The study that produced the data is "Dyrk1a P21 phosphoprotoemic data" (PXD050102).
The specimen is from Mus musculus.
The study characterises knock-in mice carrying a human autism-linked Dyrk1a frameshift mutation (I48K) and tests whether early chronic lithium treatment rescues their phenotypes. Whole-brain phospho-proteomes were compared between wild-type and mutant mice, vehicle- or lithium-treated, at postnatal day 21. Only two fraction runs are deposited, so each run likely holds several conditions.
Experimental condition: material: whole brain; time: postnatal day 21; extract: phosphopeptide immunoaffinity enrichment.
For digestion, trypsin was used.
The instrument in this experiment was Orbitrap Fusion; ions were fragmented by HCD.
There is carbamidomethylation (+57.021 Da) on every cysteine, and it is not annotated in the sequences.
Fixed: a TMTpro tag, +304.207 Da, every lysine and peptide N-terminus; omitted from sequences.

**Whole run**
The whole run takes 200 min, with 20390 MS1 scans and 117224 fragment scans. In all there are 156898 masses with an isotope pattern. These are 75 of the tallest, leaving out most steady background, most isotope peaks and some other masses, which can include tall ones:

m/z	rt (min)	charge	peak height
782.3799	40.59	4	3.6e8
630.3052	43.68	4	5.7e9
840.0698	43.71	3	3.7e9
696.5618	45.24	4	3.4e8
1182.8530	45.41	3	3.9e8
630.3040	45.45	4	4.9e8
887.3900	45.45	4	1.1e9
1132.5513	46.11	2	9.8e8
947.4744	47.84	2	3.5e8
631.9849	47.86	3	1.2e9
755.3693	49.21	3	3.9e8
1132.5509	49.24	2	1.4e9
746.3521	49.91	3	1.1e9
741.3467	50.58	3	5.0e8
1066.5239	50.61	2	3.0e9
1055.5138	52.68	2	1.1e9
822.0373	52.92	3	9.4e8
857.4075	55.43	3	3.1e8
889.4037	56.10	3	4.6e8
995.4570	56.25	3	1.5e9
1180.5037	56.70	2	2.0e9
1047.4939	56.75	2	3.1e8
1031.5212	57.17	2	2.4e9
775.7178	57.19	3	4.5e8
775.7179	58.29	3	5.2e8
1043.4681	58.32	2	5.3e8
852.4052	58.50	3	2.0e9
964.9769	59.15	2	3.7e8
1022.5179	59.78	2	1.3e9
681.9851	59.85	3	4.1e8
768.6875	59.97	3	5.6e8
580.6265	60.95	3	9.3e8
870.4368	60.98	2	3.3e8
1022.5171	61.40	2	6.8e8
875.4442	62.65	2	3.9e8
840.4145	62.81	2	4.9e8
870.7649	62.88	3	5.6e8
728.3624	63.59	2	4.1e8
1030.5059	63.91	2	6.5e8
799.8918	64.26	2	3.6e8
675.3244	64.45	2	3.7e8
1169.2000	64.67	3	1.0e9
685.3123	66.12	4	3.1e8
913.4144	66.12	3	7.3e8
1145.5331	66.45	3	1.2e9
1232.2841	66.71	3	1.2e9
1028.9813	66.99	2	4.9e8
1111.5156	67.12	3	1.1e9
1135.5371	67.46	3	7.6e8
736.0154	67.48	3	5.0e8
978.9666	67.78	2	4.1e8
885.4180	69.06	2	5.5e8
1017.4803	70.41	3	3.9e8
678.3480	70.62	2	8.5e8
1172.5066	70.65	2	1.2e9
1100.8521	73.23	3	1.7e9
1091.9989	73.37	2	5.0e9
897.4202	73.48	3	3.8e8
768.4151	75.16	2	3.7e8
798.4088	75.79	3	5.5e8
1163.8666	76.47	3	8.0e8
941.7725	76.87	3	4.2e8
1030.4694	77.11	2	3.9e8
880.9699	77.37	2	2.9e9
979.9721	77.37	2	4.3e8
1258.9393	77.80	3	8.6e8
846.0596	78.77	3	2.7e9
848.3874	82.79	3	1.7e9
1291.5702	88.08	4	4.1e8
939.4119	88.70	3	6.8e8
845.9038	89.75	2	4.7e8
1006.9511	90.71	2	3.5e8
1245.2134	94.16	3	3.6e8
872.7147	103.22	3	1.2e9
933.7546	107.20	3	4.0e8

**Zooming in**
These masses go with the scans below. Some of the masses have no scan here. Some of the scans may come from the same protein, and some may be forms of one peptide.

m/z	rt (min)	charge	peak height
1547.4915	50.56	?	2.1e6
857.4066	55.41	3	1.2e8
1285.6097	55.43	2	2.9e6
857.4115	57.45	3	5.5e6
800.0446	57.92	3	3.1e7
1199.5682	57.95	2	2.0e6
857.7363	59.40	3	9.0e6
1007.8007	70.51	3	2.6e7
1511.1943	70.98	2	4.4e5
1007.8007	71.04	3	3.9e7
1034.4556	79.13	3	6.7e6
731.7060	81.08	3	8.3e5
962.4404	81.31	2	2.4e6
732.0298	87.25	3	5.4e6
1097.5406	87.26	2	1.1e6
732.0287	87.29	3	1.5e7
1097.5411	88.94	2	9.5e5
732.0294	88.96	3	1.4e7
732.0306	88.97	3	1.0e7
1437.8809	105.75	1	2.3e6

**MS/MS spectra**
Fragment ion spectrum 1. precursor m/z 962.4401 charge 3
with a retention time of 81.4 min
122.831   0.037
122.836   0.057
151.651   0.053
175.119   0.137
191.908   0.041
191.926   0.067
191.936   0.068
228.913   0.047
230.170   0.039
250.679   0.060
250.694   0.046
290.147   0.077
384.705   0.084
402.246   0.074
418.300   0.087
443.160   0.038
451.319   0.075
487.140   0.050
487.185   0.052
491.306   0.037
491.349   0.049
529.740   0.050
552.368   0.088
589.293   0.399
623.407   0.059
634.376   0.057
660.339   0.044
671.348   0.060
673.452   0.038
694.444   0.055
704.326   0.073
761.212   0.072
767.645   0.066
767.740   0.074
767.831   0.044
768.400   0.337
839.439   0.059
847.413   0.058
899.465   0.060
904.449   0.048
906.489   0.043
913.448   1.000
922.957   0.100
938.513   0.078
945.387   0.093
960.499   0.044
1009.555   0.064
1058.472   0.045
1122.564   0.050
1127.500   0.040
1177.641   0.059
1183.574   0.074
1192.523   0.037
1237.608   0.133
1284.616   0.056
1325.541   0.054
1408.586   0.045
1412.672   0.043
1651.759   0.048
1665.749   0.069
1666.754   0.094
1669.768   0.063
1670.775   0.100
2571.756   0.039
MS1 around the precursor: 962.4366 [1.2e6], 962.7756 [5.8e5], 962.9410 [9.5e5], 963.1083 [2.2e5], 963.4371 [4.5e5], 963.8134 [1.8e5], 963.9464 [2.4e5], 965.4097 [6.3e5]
Peak assignments: 175.119 (y1) | 402.246 (y4) | 671.348 (y7) | 768.400 (y8) | 384.705 (y8^2) | 839.439 (y9) | 1183.574 (y13) | 1284.616 (y14) | 1412.672 (y16) | 1669.768 (y19) | 945.387 (b6) | 1058.472 (b7) | 1651.759 (y19-H2O) | 847.413 (b6-H3PO4) | 960.499 (b7-H3PO4) | 1127.500 (b8-H2O) | 1670.775 (y19 13C)
Potential peptides:
#1 SAS(ph)DAELSAGAEGATGSEAAPPGDLGGR (prob. 0.55)
#2 S(ph)ASDAELSAGAEGATGSEAAPPGDLGGR (prob. 0.35)
The doubt is over which residue is modified.

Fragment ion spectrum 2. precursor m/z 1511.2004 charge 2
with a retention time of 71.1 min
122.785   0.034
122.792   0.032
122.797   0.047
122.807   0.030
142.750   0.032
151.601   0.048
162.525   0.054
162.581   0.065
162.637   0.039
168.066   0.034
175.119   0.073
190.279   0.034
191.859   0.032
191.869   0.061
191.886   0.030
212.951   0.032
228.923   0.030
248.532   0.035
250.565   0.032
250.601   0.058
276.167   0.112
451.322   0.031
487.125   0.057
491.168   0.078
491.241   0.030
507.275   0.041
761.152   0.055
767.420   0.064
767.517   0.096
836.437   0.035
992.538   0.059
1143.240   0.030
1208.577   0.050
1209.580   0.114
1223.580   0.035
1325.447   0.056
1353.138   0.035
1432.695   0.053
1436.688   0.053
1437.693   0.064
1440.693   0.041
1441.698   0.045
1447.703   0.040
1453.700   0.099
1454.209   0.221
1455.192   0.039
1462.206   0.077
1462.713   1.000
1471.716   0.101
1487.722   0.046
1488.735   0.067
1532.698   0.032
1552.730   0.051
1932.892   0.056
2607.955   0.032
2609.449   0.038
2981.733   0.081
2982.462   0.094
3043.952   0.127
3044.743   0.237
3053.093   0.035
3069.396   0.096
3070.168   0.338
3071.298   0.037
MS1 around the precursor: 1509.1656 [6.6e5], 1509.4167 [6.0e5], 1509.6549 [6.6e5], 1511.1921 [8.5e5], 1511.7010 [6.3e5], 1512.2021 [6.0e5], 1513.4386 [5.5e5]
Peak assignments: 175.119 (y1) | 276.167 (y2) | 1208.577 (y12) | 1436.688 (y14) | 507.275 (b2) | 836.437 (b5) | 992.538 (b6) | 1487.722 (b11-H3PO4) | 1462.206 (parent-H3PO4^2) | 1437.693 (y14 13C) | 1488.735 (b11-H3PO4 13C)
Potential peptides:
#1 SDISERPS(ph)VDDVESETGSTGALETR (prob. 0.90)

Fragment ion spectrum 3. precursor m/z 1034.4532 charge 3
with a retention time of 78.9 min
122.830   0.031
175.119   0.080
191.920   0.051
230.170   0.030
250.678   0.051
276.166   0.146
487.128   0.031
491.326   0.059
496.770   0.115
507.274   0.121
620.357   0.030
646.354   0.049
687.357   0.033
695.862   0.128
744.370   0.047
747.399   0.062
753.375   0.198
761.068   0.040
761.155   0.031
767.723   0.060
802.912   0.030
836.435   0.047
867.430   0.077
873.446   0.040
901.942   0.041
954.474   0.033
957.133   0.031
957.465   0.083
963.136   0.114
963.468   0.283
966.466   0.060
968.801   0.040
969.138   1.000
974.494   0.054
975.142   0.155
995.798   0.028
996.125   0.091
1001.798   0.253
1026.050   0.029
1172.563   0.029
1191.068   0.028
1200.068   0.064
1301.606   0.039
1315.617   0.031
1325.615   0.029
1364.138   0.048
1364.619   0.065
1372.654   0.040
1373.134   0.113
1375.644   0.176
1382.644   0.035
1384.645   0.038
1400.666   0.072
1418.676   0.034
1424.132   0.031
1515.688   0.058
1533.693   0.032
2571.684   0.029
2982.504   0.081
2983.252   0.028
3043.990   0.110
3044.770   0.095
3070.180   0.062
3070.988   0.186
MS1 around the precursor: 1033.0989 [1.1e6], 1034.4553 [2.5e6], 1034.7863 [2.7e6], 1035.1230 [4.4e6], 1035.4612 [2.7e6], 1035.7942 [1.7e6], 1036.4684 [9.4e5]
Relative to scan 2, this peptide measures about 79.95 Da heavier. Recurring here: that scan's b2, b5, y1 and y2.
Peak assignments: 175.119 (y1) | 276.166 (y2) | 646.354 (y6) | 747.399 (y7) | 507.274 (b2) | 620.357 (b3) | 836.435 (b5) | 496.770 (b6^2) | 695.862 (b10^2) | 753.375 (b11^2) | 802.912 (b12^2) | 867.430 (b13^2) | 873.446 (y9-H3PO4) | 974.494 (y10-H3PO4) | 744.370 (b11-H2O^2) | 901.942 (b14-H3PO4^2) | 966.466 (b15-H3PO4^2) | 1364.619 (b23-H3PO4^2) | 1001.798 (parent-H3PO4^3)
Potential peptides:
#1 SDISERPSVDDVES(ph)ETGS(ph)TGALETR (prob. 0.85)
#2 SDISERPSVDDVES(ph)ET(ph)GSTGALETR (prob. 0.10)
The doubt is over which residue is modified.

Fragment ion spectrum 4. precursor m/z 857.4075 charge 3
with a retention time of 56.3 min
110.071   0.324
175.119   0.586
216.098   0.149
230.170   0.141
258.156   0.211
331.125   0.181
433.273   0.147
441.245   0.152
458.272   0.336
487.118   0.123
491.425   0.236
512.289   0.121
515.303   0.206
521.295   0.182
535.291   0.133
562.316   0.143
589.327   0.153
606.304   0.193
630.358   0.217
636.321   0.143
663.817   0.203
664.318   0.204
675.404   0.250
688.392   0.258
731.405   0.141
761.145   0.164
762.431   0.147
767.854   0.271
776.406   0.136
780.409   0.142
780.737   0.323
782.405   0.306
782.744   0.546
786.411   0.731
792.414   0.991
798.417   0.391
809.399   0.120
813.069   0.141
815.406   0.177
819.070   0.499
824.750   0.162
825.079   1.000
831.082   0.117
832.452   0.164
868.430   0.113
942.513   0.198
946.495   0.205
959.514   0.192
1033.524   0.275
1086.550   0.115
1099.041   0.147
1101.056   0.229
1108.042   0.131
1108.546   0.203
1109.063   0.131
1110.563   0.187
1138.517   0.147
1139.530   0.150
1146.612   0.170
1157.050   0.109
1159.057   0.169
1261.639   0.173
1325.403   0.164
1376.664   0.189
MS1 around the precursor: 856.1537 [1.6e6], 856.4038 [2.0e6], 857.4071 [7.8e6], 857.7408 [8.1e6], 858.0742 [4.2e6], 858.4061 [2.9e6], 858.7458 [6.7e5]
Peak assignments: 175.119 (y1) | 458.272 (y4) | 630.358 (y6) | 731.405 (y7) | 832.452 (y8) | 946.495 (y9) | 1033.524 (y10) | 1146.612 (y11) | 1261.639 (y12) | 1376.664 (y13) | 562.316 (b3) | 675.404 (b4) | 762.431 (b5) | 441.245 (y4-NH3) | 959.514 (b7-H3PO4) | 606.304 (b9-H3PO4^2) | 663.817 (b10-H3PO4^2) | 824.750 (parent-H3PO4^3) | 110.071 (imm(H)) | 664.318 (b10-H3PO4^2 13C)
Potential peptides:
#1 EAGLSQS(ph)HDDLSNTTATPSVR (prob. 0.90)
#2 EAGLS(ph)QSHDDLSNTTATPSVR (prob. 0.10)
The doubt is over which residue is modified.

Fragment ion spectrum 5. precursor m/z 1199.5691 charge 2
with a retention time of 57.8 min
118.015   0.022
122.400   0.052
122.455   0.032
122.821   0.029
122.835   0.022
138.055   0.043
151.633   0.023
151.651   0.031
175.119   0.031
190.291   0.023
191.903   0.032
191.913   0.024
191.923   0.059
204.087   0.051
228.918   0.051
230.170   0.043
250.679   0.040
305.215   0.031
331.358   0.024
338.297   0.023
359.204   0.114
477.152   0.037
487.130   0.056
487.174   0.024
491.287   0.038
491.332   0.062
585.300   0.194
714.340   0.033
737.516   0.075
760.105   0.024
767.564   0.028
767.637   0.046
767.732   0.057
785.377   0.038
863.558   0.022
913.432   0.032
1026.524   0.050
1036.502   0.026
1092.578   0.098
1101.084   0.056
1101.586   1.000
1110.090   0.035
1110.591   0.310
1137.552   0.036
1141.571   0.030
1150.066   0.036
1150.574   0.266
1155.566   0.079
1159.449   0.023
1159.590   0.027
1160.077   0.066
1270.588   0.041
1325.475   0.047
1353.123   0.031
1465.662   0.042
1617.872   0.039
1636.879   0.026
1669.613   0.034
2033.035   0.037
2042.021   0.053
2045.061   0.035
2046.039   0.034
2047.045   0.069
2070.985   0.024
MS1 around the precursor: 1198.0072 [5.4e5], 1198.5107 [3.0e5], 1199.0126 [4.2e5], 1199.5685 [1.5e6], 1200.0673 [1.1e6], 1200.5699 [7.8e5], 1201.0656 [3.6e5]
Peak assignments: 175.119 (y1) | 359.204 (y3) | 585.300 (y5) | 714.340 (y6) | 785.377 (y7) | 913.432 (y8) | 1026.524 (y9) | 1155.566 (y10) | 1270.588 (y11) | 737.516 (b1) | 1137.552 (y10-H2O) | 863.558 (b3-H3PO4) | 1150.574 (parent-H3PO4^2) | 305.215 (whole tag)
Potential peptides:
#1 KGS(ph)S(ph)DELQAEPEPSR (prob. 0.99)

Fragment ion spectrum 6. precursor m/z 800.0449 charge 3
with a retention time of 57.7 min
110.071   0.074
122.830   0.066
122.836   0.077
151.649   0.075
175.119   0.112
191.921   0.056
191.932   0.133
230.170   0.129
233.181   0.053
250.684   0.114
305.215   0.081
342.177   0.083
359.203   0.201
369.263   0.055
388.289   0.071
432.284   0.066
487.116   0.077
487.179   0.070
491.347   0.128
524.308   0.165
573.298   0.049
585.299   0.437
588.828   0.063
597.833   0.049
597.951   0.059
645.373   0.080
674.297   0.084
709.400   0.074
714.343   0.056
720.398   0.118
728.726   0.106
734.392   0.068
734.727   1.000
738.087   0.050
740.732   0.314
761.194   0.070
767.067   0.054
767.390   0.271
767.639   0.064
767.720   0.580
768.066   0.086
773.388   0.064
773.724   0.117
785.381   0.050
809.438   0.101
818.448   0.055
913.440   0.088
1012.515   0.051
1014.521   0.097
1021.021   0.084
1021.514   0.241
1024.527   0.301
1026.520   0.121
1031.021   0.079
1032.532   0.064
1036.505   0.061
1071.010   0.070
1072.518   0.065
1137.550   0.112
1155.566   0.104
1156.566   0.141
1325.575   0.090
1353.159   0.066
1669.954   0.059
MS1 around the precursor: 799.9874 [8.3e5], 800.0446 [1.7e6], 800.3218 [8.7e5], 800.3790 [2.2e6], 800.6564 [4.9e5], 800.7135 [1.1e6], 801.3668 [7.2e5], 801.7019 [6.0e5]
Same neutral mass as scan 5, at another charge and at about the same time. Shared peaks include that scan's y1, y3, y5, y6, y7, y8, y9 and y10.
Peak assignments: 175.119 (y1) | 359.203 (y3) | 585.299 (y5) | 714.343 (y6) | 785.381 (y7) | 913.440 (y8) | 1026.520 (y9) | 1155.566 (y10) | 369.263 (b1^2) | 342.177 (y3-NH3) | 1137.550 (y10-H2O) | 432.284 (b3-H3PO4^2) | 573.298 (b5-H3PO4^2) | 767.390 (parent-H3PO4^3) | 305.215 (whole tag) | 767.720 (parent-H3PO4^3 13C) | 1156.566 (y10 13C)
Potential peptides:
#1 KGS(ph)S(ph)DELQAEPEPSR (prob. 0.99)

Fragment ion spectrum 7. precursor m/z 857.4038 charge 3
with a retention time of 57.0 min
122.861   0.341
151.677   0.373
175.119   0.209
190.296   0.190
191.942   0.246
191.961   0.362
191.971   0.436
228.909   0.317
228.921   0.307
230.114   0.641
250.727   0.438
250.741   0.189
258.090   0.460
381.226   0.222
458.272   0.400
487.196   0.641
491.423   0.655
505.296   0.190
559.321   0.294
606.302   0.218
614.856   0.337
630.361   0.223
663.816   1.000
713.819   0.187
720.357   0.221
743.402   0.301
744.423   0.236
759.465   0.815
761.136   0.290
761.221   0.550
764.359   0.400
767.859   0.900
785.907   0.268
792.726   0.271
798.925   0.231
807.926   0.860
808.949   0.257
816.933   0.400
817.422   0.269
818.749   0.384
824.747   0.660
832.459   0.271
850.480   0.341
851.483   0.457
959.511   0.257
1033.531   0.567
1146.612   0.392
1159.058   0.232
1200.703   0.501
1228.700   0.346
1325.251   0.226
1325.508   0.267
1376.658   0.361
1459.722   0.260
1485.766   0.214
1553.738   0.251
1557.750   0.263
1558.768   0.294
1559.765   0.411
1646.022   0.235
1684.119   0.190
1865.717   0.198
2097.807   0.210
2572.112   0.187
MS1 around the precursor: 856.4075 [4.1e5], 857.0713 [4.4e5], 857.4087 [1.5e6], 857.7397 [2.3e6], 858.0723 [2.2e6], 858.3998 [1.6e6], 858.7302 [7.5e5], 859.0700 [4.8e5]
Same precursor as scan 4. A modification may sit on another residue here, which would move the fragments between the two sites. Recurring here: scan 4's y1, y4, y6, y8, y10, y11 and y13.
Peak assignments: 175.119 (y1) | 458.272 (y4) | 559.321 (y5) | 630.361 (y6) | 832.459 (y8) | 1033.531 (y10) | 1146.612 (y11) | 1376.658 (y13) | 505.296 (b2) | 744.423 (b5-H3PO4) | 959.511 (b7-H3PO4) | 606.302 (b9-H3PO4^2) | 663.816 (b10-H3PO4^2) | 720.357 (b11-H3PO4^2) | 824.747 (parent-H3PO4^3)
Potential peptides:
#1 EAGLS(ph)QSHDDLSNTTATPSVR (prob. 0.90)
#2 EAGLSQS(ph)HDDLSNTTATPSVR (prob. 0.10)
The doubt is over which residue is modified.

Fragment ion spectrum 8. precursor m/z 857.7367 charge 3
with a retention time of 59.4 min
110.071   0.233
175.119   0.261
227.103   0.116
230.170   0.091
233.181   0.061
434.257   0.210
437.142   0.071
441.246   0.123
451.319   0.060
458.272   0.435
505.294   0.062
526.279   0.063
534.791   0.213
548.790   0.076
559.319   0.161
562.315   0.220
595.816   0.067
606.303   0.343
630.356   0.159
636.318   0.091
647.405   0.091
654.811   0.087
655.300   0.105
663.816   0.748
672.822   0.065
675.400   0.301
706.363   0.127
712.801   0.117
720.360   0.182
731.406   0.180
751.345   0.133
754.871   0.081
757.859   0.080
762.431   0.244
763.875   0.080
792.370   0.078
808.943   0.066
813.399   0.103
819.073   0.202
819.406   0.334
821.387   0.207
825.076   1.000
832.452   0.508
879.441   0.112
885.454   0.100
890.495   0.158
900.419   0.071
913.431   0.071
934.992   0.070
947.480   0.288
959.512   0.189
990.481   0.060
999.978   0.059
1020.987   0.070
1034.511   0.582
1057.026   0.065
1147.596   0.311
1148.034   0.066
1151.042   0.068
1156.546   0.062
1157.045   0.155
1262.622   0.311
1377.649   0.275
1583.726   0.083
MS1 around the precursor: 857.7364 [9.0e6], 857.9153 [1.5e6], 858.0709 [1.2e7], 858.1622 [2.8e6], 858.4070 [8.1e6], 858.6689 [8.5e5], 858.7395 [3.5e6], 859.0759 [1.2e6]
Against scan 4, this peptide measures about 0.99 Da heavier. The peaks in common include that scan's b3, b4, b5, y1, y4, y6, y7 and y8. Shifted by that mass: scan 4's y9 to 947.480.
Peak assignments: 175.119 (y1) | 458.272 (y4) | 559.319 (y5) | 630.356 (y6) | 731.406 (y7) | 832.452 (y8) | 947.480 (y9) | 434.257 (b1) | 505.294 (b2) | 562.315 (b3) | 675.400 (b4) | 762.431 (b5) | 890.495 (b6) | 672.822 (b10^2) | 441.246 (y4-NH3) | 1583.726 (y15-H3PO4) | 792.370 (y15-H3PO4^2) | 959.512 (b7-H2O) | 548.790 (b8-H2O^2) | 606.303 (b9-H2O^2) | 663.816 (b10-H2O^2) | 720.360 (b11-H2O^2) | 763.875 (b12-H3PO4^2) | 821.387 (b13-H3PO4^2) | 647.405 (a4) | 825.076 (parent-H3PO4^3) | 110.071 (imm(H))
Potential peptides:
#1 EAGLSQSHDDLS(ph)N(deam)TTATPSVR (prob. 0.75)
#2 EAGLSQS(ph)HDDLSNTTATPSVR as its M+1 isotope (prob. 0.15)

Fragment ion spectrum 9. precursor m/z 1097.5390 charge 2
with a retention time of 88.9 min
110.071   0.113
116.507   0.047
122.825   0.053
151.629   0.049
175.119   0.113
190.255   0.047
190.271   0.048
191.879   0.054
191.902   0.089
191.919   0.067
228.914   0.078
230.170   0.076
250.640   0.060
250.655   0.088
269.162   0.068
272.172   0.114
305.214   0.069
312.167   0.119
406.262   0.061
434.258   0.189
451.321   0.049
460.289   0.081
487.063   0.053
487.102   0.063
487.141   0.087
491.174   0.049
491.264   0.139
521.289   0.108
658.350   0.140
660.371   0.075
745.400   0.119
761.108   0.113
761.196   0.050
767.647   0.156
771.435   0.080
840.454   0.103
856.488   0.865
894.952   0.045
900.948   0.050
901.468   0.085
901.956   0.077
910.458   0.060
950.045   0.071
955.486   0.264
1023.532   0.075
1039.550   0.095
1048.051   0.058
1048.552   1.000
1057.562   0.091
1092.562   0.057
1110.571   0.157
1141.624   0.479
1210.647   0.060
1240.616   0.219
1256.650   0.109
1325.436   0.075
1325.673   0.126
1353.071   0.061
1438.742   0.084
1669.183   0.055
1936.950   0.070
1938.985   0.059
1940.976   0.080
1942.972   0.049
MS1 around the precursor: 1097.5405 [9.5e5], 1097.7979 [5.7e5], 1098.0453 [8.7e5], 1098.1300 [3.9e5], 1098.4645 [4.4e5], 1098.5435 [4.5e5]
Peak assignments: 175.119 (y1) | 460.289 (y4) | 660.371 (y6) | 856.488 (y8) | 1141.624 (y11) | 1256.650 (y12) | 434.258 (b1) | 521.289 (b2) | 658.350 (b3) | 771.435 (b4) | 1325.673 (y13-H3PO4) | 840.454 (b5-H3PO4) | 955.486 (b6-H3PO4) | 1240.616 (b9-H3PO4) | 406.262 (a1) | 1048.552 (parent-H3PO4^2) | 110.071 (imm(H)) | 305.214 (whole tag)
Potential peptides:
#1 ESHLS(ph)N(deam)GLDPVAETAIR (prob. 0.90)

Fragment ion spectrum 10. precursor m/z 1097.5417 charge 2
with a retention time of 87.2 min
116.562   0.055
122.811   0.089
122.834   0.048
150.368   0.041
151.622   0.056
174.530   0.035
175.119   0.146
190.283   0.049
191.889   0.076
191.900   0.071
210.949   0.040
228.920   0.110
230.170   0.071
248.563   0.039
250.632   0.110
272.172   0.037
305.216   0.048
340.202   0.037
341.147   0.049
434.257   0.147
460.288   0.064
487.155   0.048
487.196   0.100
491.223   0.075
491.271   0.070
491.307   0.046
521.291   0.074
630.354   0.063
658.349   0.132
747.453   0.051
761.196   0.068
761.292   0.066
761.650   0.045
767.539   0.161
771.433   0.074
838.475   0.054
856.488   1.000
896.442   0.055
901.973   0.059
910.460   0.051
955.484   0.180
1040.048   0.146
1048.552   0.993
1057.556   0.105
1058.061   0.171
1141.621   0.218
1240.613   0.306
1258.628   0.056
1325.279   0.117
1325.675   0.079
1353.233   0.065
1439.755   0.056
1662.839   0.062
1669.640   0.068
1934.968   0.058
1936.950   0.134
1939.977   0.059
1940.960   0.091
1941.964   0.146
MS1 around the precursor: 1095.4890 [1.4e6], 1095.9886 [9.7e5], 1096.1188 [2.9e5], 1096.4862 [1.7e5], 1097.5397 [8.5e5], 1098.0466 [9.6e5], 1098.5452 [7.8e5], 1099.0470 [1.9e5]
The same precursor as scan 9, but 2 min earlier. The peaks in common include that scan's b1, b2, b3, b4, y1, y4, y8 and y11.
Peak assignments: 175.119 (y1) | 460.288 (y4) | 856.488 (y8) | 1141.621 (y11) | 434.257 (b1) | 521.291 (b2) | 658.349 (b3) | 771.433 (b4) | 838.475 (y8-H2O) | 1325.675 (y13-H3PO4) | 1662.839 (y16-H3PO4) | 955.484 (b6-H3PO4) | 1240.613 (b9-H3PO4) | 630.354 (a3) | 1048.552 (parent-H3PO4^2) | 305.216 (whole tag)
Potential peptides:
#1 ESHLS(ph)N(deam)GLDPVAETAIR (prob. 0.90)

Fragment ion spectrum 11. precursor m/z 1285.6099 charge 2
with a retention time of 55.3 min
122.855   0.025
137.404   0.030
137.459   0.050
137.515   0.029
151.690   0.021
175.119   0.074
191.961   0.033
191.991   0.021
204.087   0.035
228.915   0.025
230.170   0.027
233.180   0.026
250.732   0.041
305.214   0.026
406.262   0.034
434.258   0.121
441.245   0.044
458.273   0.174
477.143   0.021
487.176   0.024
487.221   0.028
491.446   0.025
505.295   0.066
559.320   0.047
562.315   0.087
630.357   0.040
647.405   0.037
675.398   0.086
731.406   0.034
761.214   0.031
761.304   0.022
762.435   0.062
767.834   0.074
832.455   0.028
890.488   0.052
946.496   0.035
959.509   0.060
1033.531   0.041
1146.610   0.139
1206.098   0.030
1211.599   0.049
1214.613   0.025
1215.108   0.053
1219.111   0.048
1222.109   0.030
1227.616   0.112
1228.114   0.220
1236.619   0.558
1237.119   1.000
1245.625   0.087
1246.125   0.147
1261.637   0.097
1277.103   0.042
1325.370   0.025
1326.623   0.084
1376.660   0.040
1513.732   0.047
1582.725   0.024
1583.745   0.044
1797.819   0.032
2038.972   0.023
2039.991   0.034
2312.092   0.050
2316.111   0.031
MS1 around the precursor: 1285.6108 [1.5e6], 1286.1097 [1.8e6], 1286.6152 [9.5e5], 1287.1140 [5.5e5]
The same neutral mass as scan 4, at another charge. Recurring here: scan 4's y6, y7, y8, y9, y10, y11, y12 and y13.
Peak assignments: 175.119 (y1) | 458.273 (y4) | 559.320 (y5) | 630.357 (y6) | 731.406 (y7) | 832.455 (y8) | 946.496 (y9) | 1033.531 (y10) | 1146.610 (y11) | 1261.637 (y12) | 1376.660 (y13) | 1513.732 (y14) | 434.258 (b1) | 505.295 (b2) | 562.315 (b3) | 675.398 (b4) | 762.435 (b5) | 890.488 (b6) | 441.245 (y4-NH3) | 1797.819 (y17-H3PO4) | 2038.972 (y20-H3PO4) | 959.509 (b7-H3PO4) | 1211.599 (b9-H3PO4) | 1326.623 (b10-H3PO4) | 406.262 (a1) | 647.405 (a4) | 1236.619 (parent-H3PO4^2) | 1277.103 (parent-NH3^2) | 305.214 (whole tag) | 1237.119 (parent-H3PO4^2 13C) | 2039.991 (y20-H3PO4 13C)
Potential peptides:
#1 EAGLSQS(ph)HDDLSNTTATPSVR (prob. 0.99)

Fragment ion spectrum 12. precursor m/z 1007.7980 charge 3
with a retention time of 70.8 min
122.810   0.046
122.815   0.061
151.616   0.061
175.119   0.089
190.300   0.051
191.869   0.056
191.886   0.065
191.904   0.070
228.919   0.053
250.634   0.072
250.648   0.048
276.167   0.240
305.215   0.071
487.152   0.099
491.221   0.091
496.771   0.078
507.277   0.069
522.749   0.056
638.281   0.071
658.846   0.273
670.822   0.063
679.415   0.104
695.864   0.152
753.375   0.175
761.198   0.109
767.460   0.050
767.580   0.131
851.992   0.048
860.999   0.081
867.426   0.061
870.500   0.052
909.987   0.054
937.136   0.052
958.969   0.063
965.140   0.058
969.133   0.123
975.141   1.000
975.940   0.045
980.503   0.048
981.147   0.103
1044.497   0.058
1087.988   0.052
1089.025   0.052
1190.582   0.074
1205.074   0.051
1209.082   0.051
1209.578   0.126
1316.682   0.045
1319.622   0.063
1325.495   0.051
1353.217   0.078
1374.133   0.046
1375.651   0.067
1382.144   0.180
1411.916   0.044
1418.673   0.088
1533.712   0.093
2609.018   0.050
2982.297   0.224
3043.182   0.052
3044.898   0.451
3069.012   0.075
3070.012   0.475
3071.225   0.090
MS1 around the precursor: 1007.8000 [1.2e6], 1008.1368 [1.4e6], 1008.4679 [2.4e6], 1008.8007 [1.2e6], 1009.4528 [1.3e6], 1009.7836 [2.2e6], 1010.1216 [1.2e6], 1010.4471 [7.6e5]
Peak assignments: 175.119 (y1) | 276.167 (y2) | 507.277 (b2) | 496.771 (b6^2) | 695.864 (b10^2) | 753.375 (b11^2) | 867.426 (b13^2) | 250.648 (y4-H2O^2) | 1190.582 (y12-H3PO4) | 1319.622 (y13-H3PO4) | 1418.673 (y14-H3PO4) | 1533.712 (y15-H3PO4) | 1044.497 (y20-H3PO4^2) | 1209.082 (y23-H3PO4^2) | 1089.025 (b18-H3PO4^2) | 975.141 (parent-H3PO4^3) | 305.215 (whole tag) | 1209.578 (y23-H3PO4^2 13C)
Potential peptides:
#1 SDISERPSVDDVESETGS(ph)TGALETR (prob. 0.40)
#2 SDISERPSVDDVESET(ph)GSTGALETR (prob. 0.25)
#3 SDISERPSVDDVES(ph)ETGSTGALETR (prob. 0.15)
#4 SDISERPSVDDVESETGST(ph)GALETR (prob. 0.10)
The doubt is over which residue is modified.

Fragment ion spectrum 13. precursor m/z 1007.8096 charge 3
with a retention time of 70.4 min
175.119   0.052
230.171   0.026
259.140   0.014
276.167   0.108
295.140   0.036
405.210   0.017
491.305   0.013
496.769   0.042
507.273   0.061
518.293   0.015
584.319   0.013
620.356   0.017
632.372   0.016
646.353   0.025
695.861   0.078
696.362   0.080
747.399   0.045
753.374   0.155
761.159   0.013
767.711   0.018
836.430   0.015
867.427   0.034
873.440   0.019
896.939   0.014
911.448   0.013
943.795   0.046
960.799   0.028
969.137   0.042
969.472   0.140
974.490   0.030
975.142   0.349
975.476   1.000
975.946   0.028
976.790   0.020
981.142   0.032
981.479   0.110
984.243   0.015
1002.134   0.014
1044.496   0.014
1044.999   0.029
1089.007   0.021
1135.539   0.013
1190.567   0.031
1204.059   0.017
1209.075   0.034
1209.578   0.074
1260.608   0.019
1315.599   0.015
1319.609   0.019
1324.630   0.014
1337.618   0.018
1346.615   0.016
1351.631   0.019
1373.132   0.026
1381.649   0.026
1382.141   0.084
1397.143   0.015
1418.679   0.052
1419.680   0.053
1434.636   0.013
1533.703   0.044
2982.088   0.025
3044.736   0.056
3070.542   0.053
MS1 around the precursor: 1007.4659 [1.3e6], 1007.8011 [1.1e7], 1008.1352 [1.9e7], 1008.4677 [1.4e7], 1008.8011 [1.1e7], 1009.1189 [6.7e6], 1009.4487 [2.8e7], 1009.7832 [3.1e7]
The same neutral mass as scan 2, at another charge. A modification may sit on another residue here, which would move the fragments between the two sites. The peaks in common include scan 2's b2, b5, y1 and y2.
Peak assignments: 175.119 (y1) | 276.167 (y2) | 405.210 (y3) | 518.293 (y4) | 646.353 (y6) | 747.399 (y7) | 507.273 (b2) | 620.356 (b3) | 836.430 (b5) | 496.769 (b6^2) | 695.861 (b10^2) | 753.374 (b11^2) | 867.427 (b13^2) | 975.476 (b15^2) | 259.140 (y2-NH3) | 873.440 (y9-H3PO4) | 974.490 (y10-H3PO4) | 1190.567 (y12-H3PO4) | 1319.609 (y13-H3PO4) | 1418.679 (y14-H3PO4) | 1533.703 (y15-H3PO4) | 1044.496 (y20-H3PO4^2) | 1209.075 (y23-H3PO4^2) | 1089.007 (b18-H3PO4^2) | 1324.630 (b23-H3PO4^2) | 975.142 (parent-H3PO4^3) | 1002.134 (parent-NH3^3) | 696.362 (b10^2 13C) | 1044.999 (y20-H3PO4^2 13C) | 1209.578 (y23-H3PO4^2 13C) | 1419.680 (y14-H3PO4 13C)
Potential peptides:
#1 SDISERPSVDDVESETGS(ph)TGALETR (prob. 0.90)
#2 SDISERPSVDDVESET(ph)GSTGALETR (prob. 0.10)
The doubt is over which residue is modified.

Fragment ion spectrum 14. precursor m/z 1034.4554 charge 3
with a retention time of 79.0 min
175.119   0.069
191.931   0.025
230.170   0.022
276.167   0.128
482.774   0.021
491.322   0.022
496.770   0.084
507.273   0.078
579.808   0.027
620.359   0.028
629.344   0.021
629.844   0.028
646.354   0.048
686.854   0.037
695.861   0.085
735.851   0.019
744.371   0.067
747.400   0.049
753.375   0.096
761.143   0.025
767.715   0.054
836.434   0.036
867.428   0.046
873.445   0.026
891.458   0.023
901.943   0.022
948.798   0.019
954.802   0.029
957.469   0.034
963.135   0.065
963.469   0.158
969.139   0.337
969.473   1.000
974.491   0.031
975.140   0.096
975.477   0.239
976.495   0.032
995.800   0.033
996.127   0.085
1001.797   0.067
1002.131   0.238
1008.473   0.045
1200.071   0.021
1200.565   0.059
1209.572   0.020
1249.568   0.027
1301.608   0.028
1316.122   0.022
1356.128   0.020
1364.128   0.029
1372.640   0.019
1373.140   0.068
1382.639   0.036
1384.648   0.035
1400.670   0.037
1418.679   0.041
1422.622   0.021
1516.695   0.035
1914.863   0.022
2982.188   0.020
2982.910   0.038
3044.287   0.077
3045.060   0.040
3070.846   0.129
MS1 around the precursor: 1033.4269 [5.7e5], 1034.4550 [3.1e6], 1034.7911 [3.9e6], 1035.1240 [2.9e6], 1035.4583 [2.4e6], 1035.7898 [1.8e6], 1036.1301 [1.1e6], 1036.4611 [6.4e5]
The same precursor as scan 3 and at about the same time. A modification may sit on another residue here, which would move the fragments between the two sites. Recurring here: that scan's b2, b3, b5, b6^2, y1, y2, y6 and y7.
Peak assignments: 175.119 (y1) | 276.167 (y2) | 646.354 (y6) | 747.400 (y7) | 891.458 (y9) | 507.273 (b2) | 620.359 (b3) | 836.434 (b5) | 496.770 (b6^2) | 735.851 (b10^2) | 873.445 (y9-H2O) | 974.491 (y10-H3PO4) | 1418.679 (y14-H3PO4) | 579.808 (b8-H3PO4^2) | 629.344 (b9-H3PO4^2) | 686.854 (b10-H3PO4^2) | 744.371 (b11-H3PO4^2) | 901.943 (b14-H3PO4^2) | 1001.797 (parent-H3PO4^3) | 629.844 (b9-H3PO4^2 13C)
Potential peptides:
#1 SDISERPS(ph)VDDVESET(ph)GSTGALETR (prob. 0.65)
#2 SDISERPS(ph)VDDVESETGS(ph)TGALETR (prob. 0.25)
#3 SDISERPS(ph)VDDVES(ph)ETGSTGALETR (prob. 0.05)
The doubt is over which residue is modified.

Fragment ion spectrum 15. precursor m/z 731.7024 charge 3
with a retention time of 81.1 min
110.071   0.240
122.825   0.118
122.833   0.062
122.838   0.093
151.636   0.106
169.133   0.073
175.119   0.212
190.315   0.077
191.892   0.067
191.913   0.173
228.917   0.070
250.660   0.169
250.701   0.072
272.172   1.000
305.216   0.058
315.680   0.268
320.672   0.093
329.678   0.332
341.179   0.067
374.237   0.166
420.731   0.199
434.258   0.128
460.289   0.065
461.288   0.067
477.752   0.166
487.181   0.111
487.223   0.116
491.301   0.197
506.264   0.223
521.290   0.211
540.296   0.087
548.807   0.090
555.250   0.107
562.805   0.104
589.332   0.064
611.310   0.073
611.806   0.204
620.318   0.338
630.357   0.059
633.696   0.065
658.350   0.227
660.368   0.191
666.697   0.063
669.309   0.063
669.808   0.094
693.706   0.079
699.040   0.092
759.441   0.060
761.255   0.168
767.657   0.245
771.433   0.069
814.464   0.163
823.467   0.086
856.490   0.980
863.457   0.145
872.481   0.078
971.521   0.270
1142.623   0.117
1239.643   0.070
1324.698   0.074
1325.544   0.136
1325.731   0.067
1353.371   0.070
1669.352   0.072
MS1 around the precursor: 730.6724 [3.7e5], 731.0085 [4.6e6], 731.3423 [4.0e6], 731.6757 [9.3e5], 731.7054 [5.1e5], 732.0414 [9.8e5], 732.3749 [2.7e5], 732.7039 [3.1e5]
Against scan 9, the neutral mass is about 0.98 Da lighter. The peaks in common include scan 9's b1, b2, b3, b4, y1, y4, y6 and y8.
Peak assignments: 175.119 (y1) | 460.289 (y4) | 589.332 (y5) | 660.368 (y6) | 759.441 (y7) | 856.490 (y8) | 971.521 (y9) | 434.258 (b1) | 521.290 (b2) | 658.350 (b3) | 329.678 (b3^2) | 771.433 (b4) | 555.250 (b7^2) | 669.309 (b9^2) | 1324.698 (y13-H3PO4) | 320.672 (b3-H2O^2) | 420.731 (b5-H3PO4^2) | 477.752 (b6-H3PO4^2) | 506.264 (b7-H3PO4^2) | 562.805 (b8-H3PO4^2) | 1239.643 (b9-H3PO4) | 620.318 (b9-H3PO4^2) | 630.357 (a3) | 699.040 (parent-H3PO4^3) | 110.071 (imm(H)) | 305.216 (whole tag) | 669.808 (b9^2 13C)
Potential peptides:
#1 ESHLS(ph)NGLDPVAETAIR (prob. 0.99)

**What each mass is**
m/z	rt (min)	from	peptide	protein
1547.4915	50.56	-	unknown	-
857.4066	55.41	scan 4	EAGLSQS(ph)HDDLSNTTATPSVR (site uncertain)	C2cd2l
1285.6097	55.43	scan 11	EAGLSQS(ph)HDDLSNTTATPSVR	C2cd2l
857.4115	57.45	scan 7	EAGLS(ph)QSHDDLSNTTATPSVR (site uncertain)	C2cd2l
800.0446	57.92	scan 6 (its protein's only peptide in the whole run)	KGS(ph)S(ph)DELQAEPEPSR	Dlg1 (rests on one peptide)
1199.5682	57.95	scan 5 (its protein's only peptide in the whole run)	KGS(ph)S(ph)DELQAEPEPSR	Dlg1 (rests on one peptide)
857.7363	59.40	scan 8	EAGLSQSHDDLS(ph)N(deam)TTATPSVR (modification uncertain)	C2cd2l
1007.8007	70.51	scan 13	SDISERPSVDDVESETGS(ph)TGALETR (site uncertain)	C2cd2l
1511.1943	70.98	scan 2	SDISERPS(ph)VDDVESETGSTGALETR	C2cd2l
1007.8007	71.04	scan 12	SDISERPSVDDVESETGS(ph)TGALETR (site uncertain)	C2cd2l
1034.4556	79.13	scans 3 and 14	SDISERPSVDDVES(ph)ETGS(ph)TGALETR (site uncertain)	C2cd2l
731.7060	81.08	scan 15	ESHLS(ph)NGLDPVAETAIR	C2cd2l
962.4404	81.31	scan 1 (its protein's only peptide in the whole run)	SAS(ph)DAELSAGAEGATGSEAAPPGDLGGR (site uncertain)	Ndfip2 (rests on one peptide)
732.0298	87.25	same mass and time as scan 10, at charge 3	ESHLS(ph)N(deam)GLDPVAETAIR	C2cd2l
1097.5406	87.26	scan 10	ESHLS(ph)N(deam)GLDPVAETAIR	C2cd2l
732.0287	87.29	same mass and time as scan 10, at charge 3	ESHLS(ph)N(deam)GLDPVAETAIR	C2cd2l
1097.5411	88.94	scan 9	ESHLS(ph)N(deam)GLDPVAETAIR	C2cd2l
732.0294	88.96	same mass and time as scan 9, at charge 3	ESHLS(ph)N(deam)GLDPVAETAIR	C2cd2l
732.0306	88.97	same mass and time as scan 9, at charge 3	ESHLS(ph)N(deam)GLDPVAETAIR	C2cd2l
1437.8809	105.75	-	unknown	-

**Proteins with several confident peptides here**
- Scans 2, 3, 4, 7, 8, 9, 10, 11, 12, 13, 14 and 15: 3 peptides of Phospholipid transfer protein C2CD2L (C2cd2l, Q80X80). These scans cover residues 498-514, 606-630 and 656-676 of its 706 residues.